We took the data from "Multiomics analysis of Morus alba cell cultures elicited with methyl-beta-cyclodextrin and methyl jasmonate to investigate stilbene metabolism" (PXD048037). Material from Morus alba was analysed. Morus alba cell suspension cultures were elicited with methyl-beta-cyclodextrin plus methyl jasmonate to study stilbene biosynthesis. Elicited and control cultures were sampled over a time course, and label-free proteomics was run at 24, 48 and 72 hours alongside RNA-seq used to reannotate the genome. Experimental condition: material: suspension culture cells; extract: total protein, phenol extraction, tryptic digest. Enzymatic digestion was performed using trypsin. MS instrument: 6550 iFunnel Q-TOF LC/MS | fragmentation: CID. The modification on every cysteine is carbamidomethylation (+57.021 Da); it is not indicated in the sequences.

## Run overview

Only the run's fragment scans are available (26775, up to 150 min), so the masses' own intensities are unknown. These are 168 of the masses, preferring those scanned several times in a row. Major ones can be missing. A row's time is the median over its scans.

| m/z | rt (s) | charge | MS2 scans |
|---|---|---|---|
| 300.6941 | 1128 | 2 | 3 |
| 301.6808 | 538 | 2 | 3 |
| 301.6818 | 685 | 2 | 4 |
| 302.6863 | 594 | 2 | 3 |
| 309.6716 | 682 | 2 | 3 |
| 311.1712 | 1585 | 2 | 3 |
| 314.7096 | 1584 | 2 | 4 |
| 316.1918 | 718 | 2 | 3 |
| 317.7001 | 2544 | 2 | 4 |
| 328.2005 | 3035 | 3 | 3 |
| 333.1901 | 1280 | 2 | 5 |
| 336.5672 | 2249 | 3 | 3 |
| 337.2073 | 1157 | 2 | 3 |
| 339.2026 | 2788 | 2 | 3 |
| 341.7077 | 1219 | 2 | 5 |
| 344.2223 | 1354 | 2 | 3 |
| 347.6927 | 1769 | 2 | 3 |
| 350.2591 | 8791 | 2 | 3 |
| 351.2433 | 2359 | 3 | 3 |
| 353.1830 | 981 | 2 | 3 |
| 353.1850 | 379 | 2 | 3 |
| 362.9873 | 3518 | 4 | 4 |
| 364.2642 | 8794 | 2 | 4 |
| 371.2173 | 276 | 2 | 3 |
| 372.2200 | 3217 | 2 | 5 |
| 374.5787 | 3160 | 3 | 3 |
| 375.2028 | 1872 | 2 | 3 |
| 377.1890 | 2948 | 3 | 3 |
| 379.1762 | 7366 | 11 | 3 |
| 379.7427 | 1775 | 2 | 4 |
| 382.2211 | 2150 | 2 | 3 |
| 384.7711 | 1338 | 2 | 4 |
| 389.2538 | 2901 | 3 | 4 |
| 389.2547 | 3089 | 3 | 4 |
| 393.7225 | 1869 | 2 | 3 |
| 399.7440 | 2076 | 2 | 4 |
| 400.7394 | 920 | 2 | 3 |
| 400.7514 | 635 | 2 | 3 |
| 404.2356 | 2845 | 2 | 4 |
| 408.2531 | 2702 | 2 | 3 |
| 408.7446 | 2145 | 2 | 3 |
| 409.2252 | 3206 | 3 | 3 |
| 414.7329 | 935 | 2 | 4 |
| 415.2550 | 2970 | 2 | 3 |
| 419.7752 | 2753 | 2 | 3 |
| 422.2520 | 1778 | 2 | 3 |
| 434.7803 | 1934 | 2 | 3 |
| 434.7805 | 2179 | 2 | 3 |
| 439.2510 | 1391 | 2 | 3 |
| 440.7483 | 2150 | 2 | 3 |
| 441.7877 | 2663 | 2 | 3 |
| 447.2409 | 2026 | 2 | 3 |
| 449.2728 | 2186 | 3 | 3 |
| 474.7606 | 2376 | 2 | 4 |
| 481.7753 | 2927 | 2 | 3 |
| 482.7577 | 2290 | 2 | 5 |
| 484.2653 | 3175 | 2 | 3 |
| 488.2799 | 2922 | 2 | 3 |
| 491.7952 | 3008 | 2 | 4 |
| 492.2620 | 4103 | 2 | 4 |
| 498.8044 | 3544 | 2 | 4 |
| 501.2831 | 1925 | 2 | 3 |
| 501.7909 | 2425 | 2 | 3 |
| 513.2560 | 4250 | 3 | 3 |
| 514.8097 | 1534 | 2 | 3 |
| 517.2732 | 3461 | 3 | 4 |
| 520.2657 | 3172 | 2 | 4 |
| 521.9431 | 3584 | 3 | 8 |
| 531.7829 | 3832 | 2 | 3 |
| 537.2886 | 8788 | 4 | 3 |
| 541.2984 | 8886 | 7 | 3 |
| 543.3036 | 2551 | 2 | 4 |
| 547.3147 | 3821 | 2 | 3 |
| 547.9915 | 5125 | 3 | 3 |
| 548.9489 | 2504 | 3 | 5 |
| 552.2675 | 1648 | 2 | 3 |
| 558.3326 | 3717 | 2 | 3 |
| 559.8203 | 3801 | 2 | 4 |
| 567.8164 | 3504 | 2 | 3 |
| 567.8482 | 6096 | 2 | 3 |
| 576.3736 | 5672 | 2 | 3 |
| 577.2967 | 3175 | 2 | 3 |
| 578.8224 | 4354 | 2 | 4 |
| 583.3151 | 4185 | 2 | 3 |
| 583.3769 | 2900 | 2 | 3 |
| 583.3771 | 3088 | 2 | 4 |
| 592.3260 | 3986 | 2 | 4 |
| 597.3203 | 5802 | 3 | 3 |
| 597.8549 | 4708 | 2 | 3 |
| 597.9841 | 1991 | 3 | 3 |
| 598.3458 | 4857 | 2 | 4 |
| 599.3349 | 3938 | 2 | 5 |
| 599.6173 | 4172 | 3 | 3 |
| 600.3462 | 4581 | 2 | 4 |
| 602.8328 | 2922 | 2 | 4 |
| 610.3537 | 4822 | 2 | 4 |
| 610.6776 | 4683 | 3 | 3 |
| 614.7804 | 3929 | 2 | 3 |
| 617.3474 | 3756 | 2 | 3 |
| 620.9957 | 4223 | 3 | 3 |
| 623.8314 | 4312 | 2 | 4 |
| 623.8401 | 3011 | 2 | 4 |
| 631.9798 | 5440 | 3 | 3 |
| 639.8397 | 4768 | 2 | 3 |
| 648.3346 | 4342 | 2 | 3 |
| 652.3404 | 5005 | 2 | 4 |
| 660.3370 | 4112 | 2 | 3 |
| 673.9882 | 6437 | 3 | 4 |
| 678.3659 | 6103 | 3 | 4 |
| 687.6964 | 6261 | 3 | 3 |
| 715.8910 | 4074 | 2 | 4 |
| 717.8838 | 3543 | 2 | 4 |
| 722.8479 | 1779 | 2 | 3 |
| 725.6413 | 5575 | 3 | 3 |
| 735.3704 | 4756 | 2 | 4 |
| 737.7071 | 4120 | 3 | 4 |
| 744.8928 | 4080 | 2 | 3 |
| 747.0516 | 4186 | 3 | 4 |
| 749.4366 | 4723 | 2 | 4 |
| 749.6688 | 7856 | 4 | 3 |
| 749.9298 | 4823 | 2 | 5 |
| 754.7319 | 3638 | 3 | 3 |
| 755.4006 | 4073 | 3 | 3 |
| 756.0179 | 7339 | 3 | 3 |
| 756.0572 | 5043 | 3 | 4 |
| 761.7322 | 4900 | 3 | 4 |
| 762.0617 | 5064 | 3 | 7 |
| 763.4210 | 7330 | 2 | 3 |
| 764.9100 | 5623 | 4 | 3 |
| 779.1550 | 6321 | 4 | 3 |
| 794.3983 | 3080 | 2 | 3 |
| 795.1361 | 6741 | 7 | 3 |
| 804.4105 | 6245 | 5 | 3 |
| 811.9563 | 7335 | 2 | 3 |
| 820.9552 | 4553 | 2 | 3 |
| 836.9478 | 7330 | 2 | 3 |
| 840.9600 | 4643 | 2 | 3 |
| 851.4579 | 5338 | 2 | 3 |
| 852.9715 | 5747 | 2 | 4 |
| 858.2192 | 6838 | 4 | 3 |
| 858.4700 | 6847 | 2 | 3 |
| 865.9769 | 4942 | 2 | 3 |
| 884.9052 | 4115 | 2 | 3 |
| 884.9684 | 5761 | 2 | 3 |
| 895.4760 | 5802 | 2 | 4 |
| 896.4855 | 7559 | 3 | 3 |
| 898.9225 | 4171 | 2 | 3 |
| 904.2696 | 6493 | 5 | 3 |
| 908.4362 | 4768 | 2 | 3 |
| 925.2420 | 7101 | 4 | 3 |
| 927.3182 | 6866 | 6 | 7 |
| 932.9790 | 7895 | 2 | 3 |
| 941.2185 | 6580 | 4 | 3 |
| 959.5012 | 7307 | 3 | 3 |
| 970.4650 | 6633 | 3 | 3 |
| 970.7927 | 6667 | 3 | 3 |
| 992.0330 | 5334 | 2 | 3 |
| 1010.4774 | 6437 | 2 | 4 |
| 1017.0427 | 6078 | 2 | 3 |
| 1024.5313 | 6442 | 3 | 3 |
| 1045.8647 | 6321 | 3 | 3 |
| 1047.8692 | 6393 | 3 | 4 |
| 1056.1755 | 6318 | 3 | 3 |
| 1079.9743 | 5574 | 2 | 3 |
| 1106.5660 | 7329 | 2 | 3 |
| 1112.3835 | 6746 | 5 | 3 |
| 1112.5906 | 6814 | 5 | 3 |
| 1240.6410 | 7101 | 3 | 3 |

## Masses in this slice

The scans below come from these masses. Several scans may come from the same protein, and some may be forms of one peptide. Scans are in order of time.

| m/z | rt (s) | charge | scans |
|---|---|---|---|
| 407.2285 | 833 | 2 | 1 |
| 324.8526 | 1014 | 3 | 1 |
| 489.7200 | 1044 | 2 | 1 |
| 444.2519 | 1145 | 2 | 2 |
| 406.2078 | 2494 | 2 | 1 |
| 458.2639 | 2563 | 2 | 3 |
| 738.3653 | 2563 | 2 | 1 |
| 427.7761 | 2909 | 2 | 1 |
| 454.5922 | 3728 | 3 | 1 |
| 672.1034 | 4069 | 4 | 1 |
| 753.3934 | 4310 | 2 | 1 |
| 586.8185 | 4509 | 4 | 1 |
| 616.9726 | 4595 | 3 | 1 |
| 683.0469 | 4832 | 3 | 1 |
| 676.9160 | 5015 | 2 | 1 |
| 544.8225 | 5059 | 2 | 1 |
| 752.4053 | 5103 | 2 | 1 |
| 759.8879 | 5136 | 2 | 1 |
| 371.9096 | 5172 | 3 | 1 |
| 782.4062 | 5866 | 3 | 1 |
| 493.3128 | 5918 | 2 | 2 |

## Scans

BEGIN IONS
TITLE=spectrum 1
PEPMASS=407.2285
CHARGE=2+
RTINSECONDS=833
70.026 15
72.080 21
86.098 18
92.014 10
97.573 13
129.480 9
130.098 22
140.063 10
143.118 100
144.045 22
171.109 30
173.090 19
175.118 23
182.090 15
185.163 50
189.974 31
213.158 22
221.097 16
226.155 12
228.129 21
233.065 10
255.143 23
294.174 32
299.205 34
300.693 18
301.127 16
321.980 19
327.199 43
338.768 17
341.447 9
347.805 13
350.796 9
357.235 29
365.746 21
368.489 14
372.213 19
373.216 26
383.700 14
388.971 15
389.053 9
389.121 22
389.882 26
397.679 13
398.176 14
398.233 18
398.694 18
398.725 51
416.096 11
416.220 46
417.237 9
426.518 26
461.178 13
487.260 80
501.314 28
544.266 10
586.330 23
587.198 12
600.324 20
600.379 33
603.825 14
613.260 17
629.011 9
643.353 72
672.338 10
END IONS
Candidate peptides:
#1 AVGVAGSPR [90%]
Peak assignments: 72.080 is imm(V), 143.118 is a2, 171.109 is b2, 175.118 is y1, 228.129 is b3, 255.143 is y2-NH3, 299.205 is a4, 327.199 is b4, 398.233 is b5, 398.725 is precursor-NH3++, 416.220 is y4, 487.260 is y5, 586.330 is y6, 643.353 is y7

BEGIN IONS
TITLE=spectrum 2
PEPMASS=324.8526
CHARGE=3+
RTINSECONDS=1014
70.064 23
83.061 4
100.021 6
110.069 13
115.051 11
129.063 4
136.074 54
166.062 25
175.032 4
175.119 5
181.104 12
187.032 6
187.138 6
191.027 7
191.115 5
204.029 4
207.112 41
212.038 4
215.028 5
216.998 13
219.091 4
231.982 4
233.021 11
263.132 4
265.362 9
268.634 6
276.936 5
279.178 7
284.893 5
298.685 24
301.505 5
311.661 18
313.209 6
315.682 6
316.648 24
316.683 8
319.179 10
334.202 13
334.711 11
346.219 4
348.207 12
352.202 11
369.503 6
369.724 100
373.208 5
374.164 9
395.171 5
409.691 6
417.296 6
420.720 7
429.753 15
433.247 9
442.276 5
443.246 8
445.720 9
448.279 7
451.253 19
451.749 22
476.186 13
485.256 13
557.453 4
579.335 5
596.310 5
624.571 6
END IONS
Candidate peptides:
#1 AYAAHLK[Carbamyl]R [90%]
Peak assignments: 136.074 is imm(Y), 175.119 is y1, 207.112 is a2, 298.685 is y4++, 319.179 is precursor-NH3+++, 334.202 is y5++, 346.219 is y2, 369.724 is y6++, 442.276 is y3-NH3, 451.253 is y7++, 579.335 is y4-NH3

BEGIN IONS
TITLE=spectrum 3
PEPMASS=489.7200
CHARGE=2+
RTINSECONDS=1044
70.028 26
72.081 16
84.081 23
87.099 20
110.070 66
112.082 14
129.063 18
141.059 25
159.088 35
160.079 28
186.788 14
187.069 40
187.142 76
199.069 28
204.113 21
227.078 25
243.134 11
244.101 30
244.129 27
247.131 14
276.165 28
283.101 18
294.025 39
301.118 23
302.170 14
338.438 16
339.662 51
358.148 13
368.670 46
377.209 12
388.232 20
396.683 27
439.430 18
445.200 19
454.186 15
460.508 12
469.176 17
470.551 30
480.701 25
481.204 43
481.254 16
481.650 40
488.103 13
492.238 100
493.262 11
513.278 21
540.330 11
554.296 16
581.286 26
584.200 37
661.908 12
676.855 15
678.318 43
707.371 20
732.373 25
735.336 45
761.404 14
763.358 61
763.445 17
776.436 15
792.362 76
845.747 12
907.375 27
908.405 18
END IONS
Candidate peptides:
#1 ADGGWDTTR [99%]
Peak assignments: 159.088 is imm(W), 187.069 is b2, 276.165 is y2, 283.101 is b4-H2O, 339.662 is y5++, 377.209 is y3, 396.683 is y7++, 469.176 is b5-H2O, 481.204 is precursor-NH3++, 492.238 is y4, 584.200 is b6-H2O, 678.318 is y5, 735.336 is y6, 792.362 is y7, 907.375 is y8

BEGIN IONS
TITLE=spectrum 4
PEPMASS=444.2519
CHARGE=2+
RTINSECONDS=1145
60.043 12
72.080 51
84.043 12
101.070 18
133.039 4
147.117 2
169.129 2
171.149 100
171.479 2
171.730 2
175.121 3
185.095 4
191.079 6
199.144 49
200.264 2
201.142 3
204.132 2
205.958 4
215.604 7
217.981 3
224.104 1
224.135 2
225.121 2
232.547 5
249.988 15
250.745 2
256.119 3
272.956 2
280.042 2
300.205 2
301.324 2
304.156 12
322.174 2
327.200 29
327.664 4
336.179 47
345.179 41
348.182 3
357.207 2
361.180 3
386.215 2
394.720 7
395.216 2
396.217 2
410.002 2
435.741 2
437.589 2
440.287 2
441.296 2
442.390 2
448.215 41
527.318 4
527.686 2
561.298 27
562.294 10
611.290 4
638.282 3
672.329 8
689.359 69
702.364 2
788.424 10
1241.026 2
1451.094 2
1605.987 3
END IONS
Candidate peptides:
#1 NLVLSGER [95%]
Peak assignments: 60.043 is imm(S), 72.080 is imm(V), 175.121 is y1, 215.604 is y4-H2O++, 304.156 is y2, 322.174 is y6-NH3++, 327.200 is b3, 361.180 is y3, 435.741 is precursor-NH3++, 440.287 is b4, 448.215 is y4, 527.318 is b5, 561.298 is y5

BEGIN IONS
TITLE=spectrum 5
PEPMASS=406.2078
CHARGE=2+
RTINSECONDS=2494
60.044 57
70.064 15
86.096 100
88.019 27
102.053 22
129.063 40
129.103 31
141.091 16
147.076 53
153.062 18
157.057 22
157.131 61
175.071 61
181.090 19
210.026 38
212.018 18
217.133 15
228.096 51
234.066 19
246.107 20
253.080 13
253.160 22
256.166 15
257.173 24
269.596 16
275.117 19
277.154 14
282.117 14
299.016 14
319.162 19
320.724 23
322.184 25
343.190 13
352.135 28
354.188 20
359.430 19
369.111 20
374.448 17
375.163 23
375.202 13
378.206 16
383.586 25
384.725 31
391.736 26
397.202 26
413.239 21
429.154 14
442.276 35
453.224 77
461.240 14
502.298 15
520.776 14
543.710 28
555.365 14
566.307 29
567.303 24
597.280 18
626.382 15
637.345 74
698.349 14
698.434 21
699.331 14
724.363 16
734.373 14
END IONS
Candidate peptides:
#1 SSALMFR [90%]
Peak assignments: 60.044 is a1, 86.096 is imm(L/I), 147.076 is a2, 157.057 is b2-H2O, 175.071 is b2, 228.096 is b3-H2O, 246.107 is b3, 322.184 is y2, 397.202 is precursor-H2O++, 453.224 is y3, 566.307 is y4, 637.345 is y5

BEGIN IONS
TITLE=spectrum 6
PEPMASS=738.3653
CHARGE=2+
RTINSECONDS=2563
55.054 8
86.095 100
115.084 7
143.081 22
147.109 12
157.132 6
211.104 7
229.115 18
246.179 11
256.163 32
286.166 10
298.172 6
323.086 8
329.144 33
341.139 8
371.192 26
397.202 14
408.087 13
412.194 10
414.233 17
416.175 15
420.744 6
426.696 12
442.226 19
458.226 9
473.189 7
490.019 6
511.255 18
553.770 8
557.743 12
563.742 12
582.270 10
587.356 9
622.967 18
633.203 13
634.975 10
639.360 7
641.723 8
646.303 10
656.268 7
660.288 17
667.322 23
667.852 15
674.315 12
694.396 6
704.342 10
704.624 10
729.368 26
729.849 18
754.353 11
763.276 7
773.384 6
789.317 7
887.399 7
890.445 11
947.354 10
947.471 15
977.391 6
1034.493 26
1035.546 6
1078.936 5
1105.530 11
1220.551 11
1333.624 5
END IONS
Candidate peptides:
#1 AAIDASGSVDEVDVK [99%]
Peak assignments: 86.095 is imm(L/I), 115.084 is a2, 143.081 is b2, 147.109 is y1, 229.115 is int. ID, 246.179 is y2, 256.163 is b3, 371.192 is b4, 414.233 is a5, 442.226 is b5, 511.255 is b6-H2O, 667.322 is y13++, 704.342 is y6, 729.368 is precursor-H2O++, 729.849 is precursor-NH3++, 754.353 is b9-H2O, 887.399 is b10, 890.445 is y8, 947.471 is y9, 1034.493 is y10, 1105.530 is y11, 1220.551 is y12, 1333.624 is y13

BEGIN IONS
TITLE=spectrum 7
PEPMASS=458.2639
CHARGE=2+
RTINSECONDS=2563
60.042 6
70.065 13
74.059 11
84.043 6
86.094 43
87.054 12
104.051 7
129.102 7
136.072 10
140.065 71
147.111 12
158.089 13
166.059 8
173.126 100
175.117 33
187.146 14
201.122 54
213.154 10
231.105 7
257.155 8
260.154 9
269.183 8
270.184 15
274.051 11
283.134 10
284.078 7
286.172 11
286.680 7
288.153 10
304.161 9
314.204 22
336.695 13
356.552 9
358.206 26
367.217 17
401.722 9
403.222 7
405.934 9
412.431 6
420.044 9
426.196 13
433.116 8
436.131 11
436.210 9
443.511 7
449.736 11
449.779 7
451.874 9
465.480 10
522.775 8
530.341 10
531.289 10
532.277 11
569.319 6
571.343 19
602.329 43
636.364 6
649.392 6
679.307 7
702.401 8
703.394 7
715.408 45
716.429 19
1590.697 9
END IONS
Candidate peptides:
#1 SLLAQVER [90%]
Peak assignments: 84.043 is imm(E-H2O), 86.094 is imm(L/I), 158.089 is y1-NH3, 173.126 is a2, 175.117 is y1, 201.122 is b2, 304.161 is y2, 314.204 is b3, 358.206 is y6++, 403.222 is y3, 531.289 is y4, 602.329 is y5, 715.408 is y6

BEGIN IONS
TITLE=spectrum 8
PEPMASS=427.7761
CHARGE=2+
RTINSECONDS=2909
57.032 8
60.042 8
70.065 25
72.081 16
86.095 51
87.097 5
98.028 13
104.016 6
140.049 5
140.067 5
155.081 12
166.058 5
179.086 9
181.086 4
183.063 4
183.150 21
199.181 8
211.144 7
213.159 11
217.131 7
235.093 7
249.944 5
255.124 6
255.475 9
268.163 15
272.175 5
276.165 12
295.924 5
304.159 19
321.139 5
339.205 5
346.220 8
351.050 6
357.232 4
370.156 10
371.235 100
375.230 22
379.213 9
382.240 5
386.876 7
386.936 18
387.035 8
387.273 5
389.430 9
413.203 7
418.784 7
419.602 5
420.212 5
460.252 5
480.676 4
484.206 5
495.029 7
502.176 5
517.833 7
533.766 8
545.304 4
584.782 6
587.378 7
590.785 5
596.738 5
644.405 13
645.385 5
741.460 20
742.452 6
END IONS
Candidate peptides:
#1 IPGLVVTR [98%]
Peak assignments: 70.065 is imm(P), 72.081 is imm(V), 86.095 is imm(L/I), 155.081 is int. PG, 183.150 is a2, 211.144 is b2, 213.159 is int. LV, 268.163 is b3, 276.165 is y2, 371.235 is y7++, 375.230 is y3, 587.378 is y5, 644.405 is y6, 741.460 is y7

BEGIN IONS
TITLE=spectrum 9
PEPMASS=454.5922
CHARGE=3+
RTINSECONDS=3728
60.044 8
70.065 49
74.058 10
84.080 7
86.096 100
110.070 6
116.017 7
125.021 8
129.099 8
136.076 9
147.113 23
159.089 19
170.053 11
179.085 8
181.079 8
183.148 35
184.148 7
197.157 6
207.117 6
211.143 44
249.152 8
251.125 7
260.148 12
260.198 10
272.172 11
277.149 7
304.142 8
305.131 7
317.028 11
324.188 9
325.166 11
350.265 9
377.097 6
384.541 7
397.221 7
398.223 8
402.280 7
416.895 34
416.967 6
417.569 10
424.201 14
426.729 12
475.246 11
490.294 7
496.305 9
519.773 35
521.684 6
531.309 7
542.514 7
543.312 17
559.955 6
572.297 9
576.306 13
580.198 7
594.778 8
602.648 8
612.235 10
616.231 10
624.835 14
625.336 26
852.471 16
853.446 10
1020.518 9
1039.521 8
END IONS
Candidate peptides:
#1 LPLWPSHEAALK [99%]
Peak assignments: 60.044 is imm(S), 70.065 is imm(P), 74.058 is y1++, 84.080 is imm(K-NH3), 86.096 is imm(L/I), 110.070 is imm(H), 147.113 is y1, 159.089 is imm(W), 183.148 is a2, 211.143 is b2, 260.198 is y2, 384.541 is y10+++, 397.221 is int. PLW, 416.895 is y11+++, 426.729 is y8++, 519.773 is y9++, 531.309 is y5, 576.306 is y10++, 624.835 is y11++, 852.471 is y8, 1020.518 is y9-H2O

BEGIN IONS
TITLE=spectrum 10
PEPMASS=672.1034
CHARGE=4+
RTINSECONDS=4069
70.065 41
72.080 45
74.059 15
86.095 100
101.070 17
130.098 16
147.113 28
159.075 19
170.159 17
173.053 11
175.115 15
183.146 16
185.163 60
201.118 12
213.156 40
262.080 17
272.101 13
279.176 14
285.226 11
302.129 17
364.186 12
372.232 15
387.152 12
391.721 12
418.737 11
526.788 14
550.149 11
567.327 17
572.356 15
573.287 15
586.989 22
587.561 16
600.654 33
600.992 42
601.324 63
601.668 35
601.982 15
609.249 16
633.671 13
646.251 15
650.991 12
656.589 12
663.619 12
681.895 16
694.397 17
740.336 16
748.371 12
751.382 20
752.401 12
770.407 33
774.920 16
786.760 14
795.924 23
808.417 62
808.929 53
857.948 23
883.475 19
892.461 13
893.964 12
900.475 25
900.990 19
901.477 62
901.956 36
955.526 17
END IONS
Candidate peptides: no peptide assigned

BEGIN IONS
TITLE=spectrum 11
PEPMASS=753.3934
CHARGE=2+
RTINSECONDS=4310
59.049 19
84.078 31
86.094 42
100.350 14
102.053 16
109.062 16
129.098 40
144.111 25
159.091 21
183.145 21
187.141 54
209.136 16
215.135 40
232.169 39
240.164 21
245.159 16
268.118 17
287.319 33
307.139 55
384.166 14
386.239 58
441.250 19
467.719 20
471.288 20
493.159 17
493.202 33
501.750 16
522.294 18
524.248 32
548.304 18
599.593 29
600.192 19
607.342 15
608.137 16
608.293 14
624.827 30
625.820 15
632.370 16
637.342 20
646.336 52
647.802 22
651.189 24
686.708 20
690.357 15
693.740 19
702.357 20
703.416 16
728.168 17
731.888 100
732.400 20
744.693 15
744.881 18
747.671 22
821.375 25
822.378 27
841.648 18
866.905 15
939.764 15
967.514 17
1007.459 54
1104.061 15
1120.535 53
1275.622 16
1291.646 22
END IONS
Candidate peptides:
#1 TIK[Carbamyl]LWNTLGECK [90%]
Peak assignments: 86.094 is imm(L/I), 102.053 is imm(E), 159.091 is imm(W), 187.141 is a2, 215.135 is b2, 307.139 is y2, 386.239 is b3, 493.202 is y4, 646.336 is y10++, 744.881 is precursor-NH3++, 821.375 is y7, 1007.459 is y8, 1120.535 is y9, 1291.646 is y10

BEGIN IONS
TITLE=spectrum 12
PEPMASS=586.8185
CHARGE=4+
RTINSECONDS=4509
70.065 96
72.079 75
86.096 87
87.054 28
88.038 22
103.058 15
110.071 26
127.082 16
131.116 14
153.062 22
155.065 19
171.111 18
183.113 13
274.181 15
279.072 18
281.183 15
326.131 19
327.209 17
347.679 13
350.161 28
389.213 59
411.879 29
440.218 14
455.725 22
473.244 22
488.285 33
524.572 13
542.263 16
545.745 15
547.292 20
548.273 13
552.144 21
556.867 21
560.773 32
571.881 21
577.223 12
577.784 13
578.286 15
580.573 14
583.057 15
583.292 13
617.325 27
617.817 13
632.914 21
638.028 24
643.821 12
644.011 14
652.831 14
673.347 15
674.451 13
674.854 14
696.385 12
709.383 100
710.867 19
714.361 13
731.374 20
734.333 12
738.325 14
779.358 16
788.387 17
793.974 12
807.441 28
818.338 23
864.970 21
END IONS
Candidate peptides:
#1 IGTLFHQDAHLLAPVNEVDVR [90%]
Peak assignments: 70.065 is imm(P), 72.079 is imm(V), 86.096 is imm(L/I), 87.054 is imm(N), 88.038 is imm(D), 110.071 is imm(H), 171.111 is b2, 389.213 is y3, 411.879 is b11+++, 488.285 is y4, 560.773 is b10++, 617.325 is y5, 709.383 is b13++, 731.374 is y6, 807.441 is b15++

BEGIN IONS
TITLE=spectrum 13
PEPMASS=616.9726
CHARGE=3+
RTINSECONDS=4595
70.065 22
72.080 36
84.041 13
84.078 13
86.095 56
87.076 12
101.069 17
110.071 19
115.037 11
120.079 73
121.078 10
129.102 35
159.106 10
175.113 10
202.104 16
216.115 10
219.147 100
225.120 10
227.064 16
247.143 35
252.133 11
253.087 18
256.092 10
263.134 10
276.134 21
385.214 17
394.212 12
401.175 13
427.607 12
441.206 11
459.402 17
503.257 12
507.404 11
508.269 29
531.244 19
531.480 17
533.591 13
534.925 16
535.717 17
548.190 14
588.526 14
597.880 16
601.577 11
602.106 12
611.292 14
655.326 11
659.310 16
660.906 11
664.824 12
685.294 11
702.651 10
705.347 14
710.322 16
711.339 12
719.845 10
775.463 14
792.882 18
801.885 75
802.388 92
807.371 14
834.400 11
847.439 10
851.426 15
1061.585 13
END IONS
Candidate peptides:
#1 FVFQGVHDIFQGSPDR [90%]
Peak assignments: 70.065 is imm(P), 72.080 is imm(V), 86.095 is imm(L/I), 101.069 is imm(Q), 110.071 is imm(H), 120.079 is imm(F), 219.147 is a2, 247.143 is b2, 276.134 is int. FQ, 394.212 is b3, 531.244 is y5, 534.925 is y14+++, 611.292 is precursor-NH3+++, 655.326 is y12-H2O++, 659.310 is y6, 719.845 is y13-NH3++, 792.882 is y14-H2O++, 801.885 is y14++, 802.388 is y14++ isotope, 851.426 is y15++

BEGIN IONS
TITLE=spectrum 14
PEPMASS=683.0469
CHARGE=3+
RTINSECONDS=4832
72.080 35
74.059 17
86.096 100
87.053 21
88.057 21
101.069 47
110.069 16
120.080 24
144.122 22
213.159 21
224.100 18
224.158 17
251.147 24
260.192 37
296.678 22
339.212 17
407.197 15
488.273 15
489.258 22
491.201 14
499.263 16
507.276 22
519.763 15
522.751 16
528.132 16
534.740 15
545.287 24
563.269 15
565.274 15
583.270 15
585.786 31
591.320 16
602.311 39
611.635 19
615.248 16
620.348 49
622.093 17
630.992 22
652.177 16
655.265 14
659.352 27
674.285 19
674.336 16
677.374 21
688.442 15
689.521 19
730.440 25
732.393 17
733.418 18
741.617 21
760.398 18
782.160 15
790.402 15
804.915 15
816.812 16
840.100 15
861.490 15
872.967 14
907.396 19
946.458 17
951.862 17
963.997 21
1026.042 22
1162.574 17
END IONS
Candidate peptides: not identified

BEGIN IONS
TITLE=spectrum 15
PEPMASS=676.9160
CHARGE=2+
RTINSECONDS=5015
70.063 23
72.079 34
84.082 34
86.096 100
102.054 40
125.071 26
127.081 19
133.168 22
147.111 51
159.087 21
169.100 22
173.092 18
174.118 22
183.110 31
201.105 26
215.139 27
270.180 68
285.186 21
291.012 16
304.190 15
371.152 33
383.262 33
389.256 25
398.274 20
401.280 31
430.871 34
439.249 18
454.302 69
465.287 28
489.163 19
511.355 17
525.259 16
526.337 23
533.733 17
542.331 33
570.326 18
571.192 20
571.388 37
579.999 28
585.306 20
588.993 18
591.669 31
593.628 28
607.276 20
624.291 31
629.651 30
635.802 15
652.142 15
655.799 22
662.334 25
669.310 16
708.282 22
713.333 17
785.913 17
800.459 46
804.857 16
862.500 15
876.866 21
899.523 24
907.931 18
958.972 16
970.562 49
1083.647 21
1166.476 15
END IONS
Candidate peptides:
#1 VGLIAVNDGIILR [99%]
Peak assignments: 72.079 is imm(V), 86.096 is imm(L/I), 270.180 is b3, 383.262 is b4, 401.280 is y3, 454.302 is b5, 542.331 is y10++, 571.388 is y5, 800.459 is y7, 899.523 is y8, 970.562 is y9, 1083.647 is y10

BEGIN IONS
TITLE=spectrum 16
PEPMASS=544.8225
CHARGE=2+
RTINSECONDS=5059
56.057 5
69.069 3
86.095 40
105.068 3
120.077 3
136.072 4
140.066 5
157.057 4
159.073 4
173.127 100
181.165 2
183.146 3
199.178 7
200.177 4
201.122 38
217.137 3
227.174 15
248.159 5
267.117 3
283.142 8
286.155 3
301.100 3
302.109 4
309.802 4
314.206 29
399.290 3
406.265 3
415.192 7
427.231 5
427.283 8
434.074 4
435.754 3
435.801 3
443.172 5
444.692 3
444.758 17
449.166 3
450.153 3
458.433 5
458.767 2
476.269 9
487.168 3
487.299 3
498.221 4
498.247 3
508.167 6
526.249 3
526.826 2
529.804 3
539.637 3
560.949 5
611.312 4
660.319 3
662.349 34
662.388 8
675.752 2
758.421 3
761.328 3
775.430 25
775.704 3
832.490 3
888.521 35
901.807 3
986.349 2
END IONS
Candidate peptides:
#1 SIILWDLTK [98%]
Peak assignments: 86.095 is imm(L/I), 173.127 is a2, 199.178 is int. II-CO, 201.122 is b2, 227.174 is int. II, 248.159 is y2, 314.206 is b3, 435.754 is y7-H2O++, 444.758 is y7++, 476.269 is y4, 662.349 is y5, 775.430 is y6, 888.521 is y7

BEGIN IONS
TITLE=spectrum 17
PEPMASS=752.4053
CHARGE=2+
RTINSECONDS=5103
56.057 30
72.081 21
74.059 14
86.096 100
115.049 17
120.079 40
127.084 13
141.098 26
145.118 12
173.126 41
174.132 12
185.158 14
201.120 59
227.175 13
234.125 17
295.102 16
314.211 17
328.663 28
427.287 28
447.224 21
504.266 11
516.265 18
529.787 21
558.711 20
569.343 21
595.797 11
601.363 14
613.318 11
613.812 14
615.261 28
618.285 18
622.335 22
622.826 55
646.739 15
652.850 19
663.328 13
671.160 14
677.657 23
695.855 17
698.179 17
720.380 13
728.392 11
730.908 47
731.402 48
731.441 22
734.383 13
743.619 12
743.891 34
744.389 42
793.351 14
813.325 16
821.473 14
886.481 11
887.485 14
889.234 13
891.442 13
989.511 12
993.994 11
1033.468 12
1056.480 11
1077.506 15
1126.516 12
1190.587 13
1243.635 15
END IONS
Against scan 16, this peptide measures about 415.17 Da heavier. Recurring here: scan 16's b2 and b3. Shifted by that mass: scan 16's y2 to 663.328 (y5 here), y4 to 891.442 (y7 here), y5 to 1077.506 (y8 here), y6 to 1190.587 (y9 here).
Candidate peptides:
#1 SIILWDLTKEDK[Carbamyl] [60%]
#2 SIILWDLTK[Carbamyl]EDK [30%]
Peak assignments, assuming the first: 74.059 is imm(T), 86.096 is imm(L/I), 173.126 is a2, 201.120 is b2, 314.211 is b3, 427.287 is b4, 595.797 is y9++, 663.328 is y5, 728.392 is b6, 743.891 is precursor-NH3++, 744.389 is precursor-NH3++ isotope, 891.442 is y7, 1077.506 is y8, 1190.587 is y9

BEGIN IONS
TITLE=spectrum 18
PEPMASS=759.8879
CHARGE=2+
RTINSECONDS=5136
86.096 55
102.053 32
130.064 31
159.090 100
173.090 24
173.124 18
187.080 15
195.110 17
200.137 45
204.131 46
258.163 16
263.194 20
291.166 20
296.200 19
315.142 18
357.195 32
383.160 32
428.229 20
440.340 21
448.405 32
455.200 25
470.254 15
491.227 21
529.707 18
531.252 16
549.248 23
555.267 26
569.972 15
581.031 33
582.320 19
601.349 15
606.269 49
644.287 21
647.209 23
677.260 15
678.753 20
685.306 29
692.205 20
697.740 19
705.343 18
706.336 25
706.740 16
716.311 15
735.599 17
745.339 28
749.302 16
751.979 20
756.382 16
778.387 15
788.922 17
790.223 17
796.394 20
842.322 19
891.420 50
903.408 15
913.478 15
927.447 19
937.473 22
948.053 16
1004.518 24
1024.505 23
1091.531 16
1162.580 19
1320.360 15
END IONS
Candidate peptides:
#1 LGWASLWVGEESGK [99%]
Peak assignments: 86.096 is imm(L/I), 159.090 is imm(W), 204.131 is y2, 291.166 is y3, 315.142 is int. GWA, 357.195 is b3, 428.229 is b4, 549.248 is y5, 606.269 is y6, 705.343 is y7, 891.420 is y8, 913.478 is b8, 1004.518 is y9, 1091.531 is y10, 1162.580 is y11

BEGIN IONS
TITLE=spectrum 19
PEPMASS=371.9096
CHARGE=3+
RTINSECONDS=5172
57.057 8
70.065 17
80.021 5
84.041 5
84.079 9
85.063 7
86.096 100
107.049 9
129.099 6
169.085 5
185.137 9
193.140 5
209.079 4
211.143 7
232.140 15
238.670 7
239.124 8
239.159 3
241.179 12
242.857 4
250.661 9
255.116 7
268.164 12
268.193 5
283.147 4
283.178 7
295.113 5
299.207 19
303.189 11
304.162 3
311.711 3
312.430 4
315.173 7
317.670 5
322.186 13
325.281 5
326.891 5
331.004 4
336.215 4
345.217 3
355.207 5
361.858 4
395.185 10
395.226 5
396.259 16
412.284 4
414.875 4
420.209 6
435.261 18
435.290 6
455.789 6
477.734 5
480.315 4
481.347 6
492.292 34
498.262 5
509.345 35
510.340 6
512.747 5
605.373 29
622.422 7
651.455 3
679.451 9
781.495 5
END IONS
Candidate peptides:
#1 KGLPILGIFR [99%]
Peak assignments: 70.065 is imm(P), 84.079 is imm(K-NH3), 86.096 is imm(L/I), 211.143 is int. LP, 268.164 is int. GLP, 299.207 is b3, 303.189 is y5++, 322.186 is y2, 396.259 is b4, 481.347 is a5, 492.292 is y4, 509.345 is b5, 605.373 is y5, 622.422 is b6, 651.455 is a7, 679.451 is b7

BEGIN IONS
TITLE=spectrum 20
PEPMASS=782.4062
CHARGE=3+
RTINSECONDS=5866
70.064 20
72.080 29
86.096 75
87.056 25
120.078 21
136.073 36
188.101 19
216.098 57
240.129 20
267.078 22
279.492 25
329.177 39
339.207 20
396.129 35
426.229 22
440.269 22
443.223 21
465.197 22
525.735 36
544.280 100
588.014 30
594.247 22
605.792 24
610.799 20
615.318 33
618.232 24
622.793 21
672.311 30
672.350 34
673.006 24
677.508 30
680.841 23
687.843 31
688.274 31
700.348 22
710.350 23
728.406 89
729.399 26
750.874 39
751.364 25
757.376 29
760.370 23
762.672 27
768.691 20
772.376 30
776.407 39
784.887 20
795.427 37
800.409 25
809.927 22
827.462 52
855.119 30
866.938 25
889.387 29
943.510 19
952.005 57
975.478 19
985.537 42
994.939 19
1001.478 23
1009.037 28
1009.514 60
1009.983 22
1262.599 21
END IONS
Candidate peptides:
#1 TNLNPSEVGDIVVGTVLAPGSQR, carrying a sodium ion in place of a proton (+21.982 Da) at an undetermined site [40%]
Peak assignments: 70.064 is imm(P), 72.080 is imm(V), 86.096 is imm(L/I), 87.056 is imm(N), 188.101 is a2, 216.098 is b2, 329.177 is b3, 443.223 is b4, 544.280 is y5, 615.318 is y6, 728.406 is y7, 776.407 is precursor-H2O+++, 795.427 is y16++, 827.462 is y8, 952.005 is y19++, 985.537 is y10, 1009.037 is y20++

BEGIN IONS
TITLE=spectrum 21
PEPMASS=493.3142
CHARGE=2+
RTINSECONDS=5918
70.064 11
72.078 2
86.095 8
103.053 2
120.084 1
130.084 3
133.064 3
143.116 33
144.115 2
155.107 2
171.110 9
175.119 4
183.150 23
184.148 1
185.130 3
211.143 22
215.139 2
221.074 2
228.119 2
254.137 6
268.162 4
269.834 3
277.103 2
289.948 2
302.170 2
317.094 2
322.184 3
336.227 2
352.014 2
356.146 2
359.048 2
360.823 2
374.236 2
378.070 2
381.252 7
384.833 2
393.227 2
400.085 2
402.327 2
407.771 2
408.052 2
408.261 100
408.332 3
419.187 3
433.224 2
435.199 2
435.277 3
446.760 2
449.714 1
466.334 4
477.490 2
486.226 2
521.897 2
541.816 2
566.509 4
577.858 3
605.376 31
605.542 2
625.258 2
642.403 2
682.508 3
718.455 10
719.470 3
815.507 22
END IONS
Compared with scan 19, this peptide measures about 128.09 Da lighter. Shared peaks include scan 19's y2 and y5. Shifted by that mass: scan 19's b3 to 171.110 (b2 here), b4 to 268.162 (b3 here), b5 to 381.252 (b4 here).
Candidate peptides:
#1 GLPILGIFR [99%]
Peak assignments: 70.064 is imm(P), 86.095 is imm(L/I), 143.116 is a2, 171.110 is b2, 175.119 is y1, 183.150 is int. LP-CO, 211.143 is int. LP, 268.162 is b3, 322.184 is y2, 381.252 is b4, 408.261 is y7++, 435.277 is y3, 605.376 is y5, 718.455 is y6, 815.507 is y7

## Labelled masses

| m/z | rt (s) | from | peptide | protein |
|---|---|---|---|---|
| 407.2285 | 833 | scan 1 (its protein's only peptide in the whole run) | AVGVAGSPR | Anthocyanin 5-aromatic acyltransferase (W9QIR3) (rests on one peptide) |
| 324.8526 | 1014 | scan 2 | AYAAHLK[Carbamyl]R | 40S ribosomal protein S19-1 (W9QIN8) |
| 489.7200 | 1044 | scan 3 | ADGGWDTTR | Protein SEC13-like protein (W9RKQ3) |
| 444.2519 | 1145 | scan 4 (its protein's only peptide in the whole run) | NLVLSGER | UDP-sulfoquinovose synthase (W9RBN3) (rests on one peptide) |
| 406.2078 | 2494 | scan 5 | SSALMFR | Outer envelope pore protein 37 (W9RFB9) |
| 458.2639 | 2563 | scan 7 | SLLAQVER | Pre-mRNA-processing factor 19 (W9QQ07) |
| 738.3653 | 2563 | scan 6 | AAIDASGSVDEVDVK | ORP |
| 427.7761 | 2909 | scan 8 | IPGLVVTR | Protein RETICULATA-RELATED 4 (W9RR31) |
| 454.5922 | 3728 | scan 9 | LPLWPSHEAALK | fructokinase (W9SXQ4) |
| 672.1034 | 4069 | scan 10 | unknown | - |
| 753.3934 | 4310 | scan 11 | TIK[Carbamyl]LWNTLGECK | RACK1-like protein (A0A192GQJ1) |
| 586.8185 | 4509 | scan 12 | IGTLFHQDAHLLAPVNEVDVR | P5CS |
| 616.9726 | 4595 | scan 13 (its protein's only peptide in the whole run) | FVFQGVHDIFQGSPDR | CobW C-terminal domain-containing protein (W9R3X1) (rests on one peptide) |
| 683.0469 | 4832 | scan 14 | unknown | - |
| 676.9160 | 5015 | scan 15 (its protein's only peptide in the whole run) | VGLIAVNDGIILR | FPPS1 (rests on one peptide) |
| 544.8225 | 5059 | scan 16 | SIILWDLTK | RACK1-like protein (A0A192GQJ1) |
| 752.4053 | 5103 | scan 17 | SIILWDLTKEDK[Carbamyl] (site uncertain) | RACK1-like protein (A0A192GQJ1) |
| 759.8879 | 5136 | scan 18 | LGWASLWVGEESGK | Outer envelope pore protein 37 (W9RFB9) |
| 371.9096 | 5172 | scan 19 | KGLPILGIFR | acetyl-CoA C-acyltransferase (W9RJR4) |
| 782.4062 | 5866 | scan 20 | TNLNPSEVGDIVVGTVLAPGSQR and a sodium ion in place of a proton (+21.982 Da), position not fixed by the fragments (only a guess) | acetyl-CoA C-acyltransferase (W9RJR4), if the peptide is right |
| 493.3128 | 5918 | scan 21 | GLPILGIFR | acetyl-CoA C-acyltransferase (W9RJR4) |

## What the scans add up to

- Scans 5 and 18: 2 peptides of Outer envelope pore protein 37 (L484_020346, W9RFB9, Morus notabilis). These scans cover residues 284-297 and 320-326 of its 333 residues.
- Scans 11, 16 and 17: 3 peptides of RACK1-like protein (A0A192GQJ1, Morus notabilis). These scans cover residues 40-51 and 129-140 of its 330 residues.
- Scans 19 and 21: 2 peptides of acetyl-CoA C-acyltransferase (L484_017921, W9RJR4, Morus notabilis). These scans cover residues 314-323 of its 464 residues. Scan 20 may belong here too.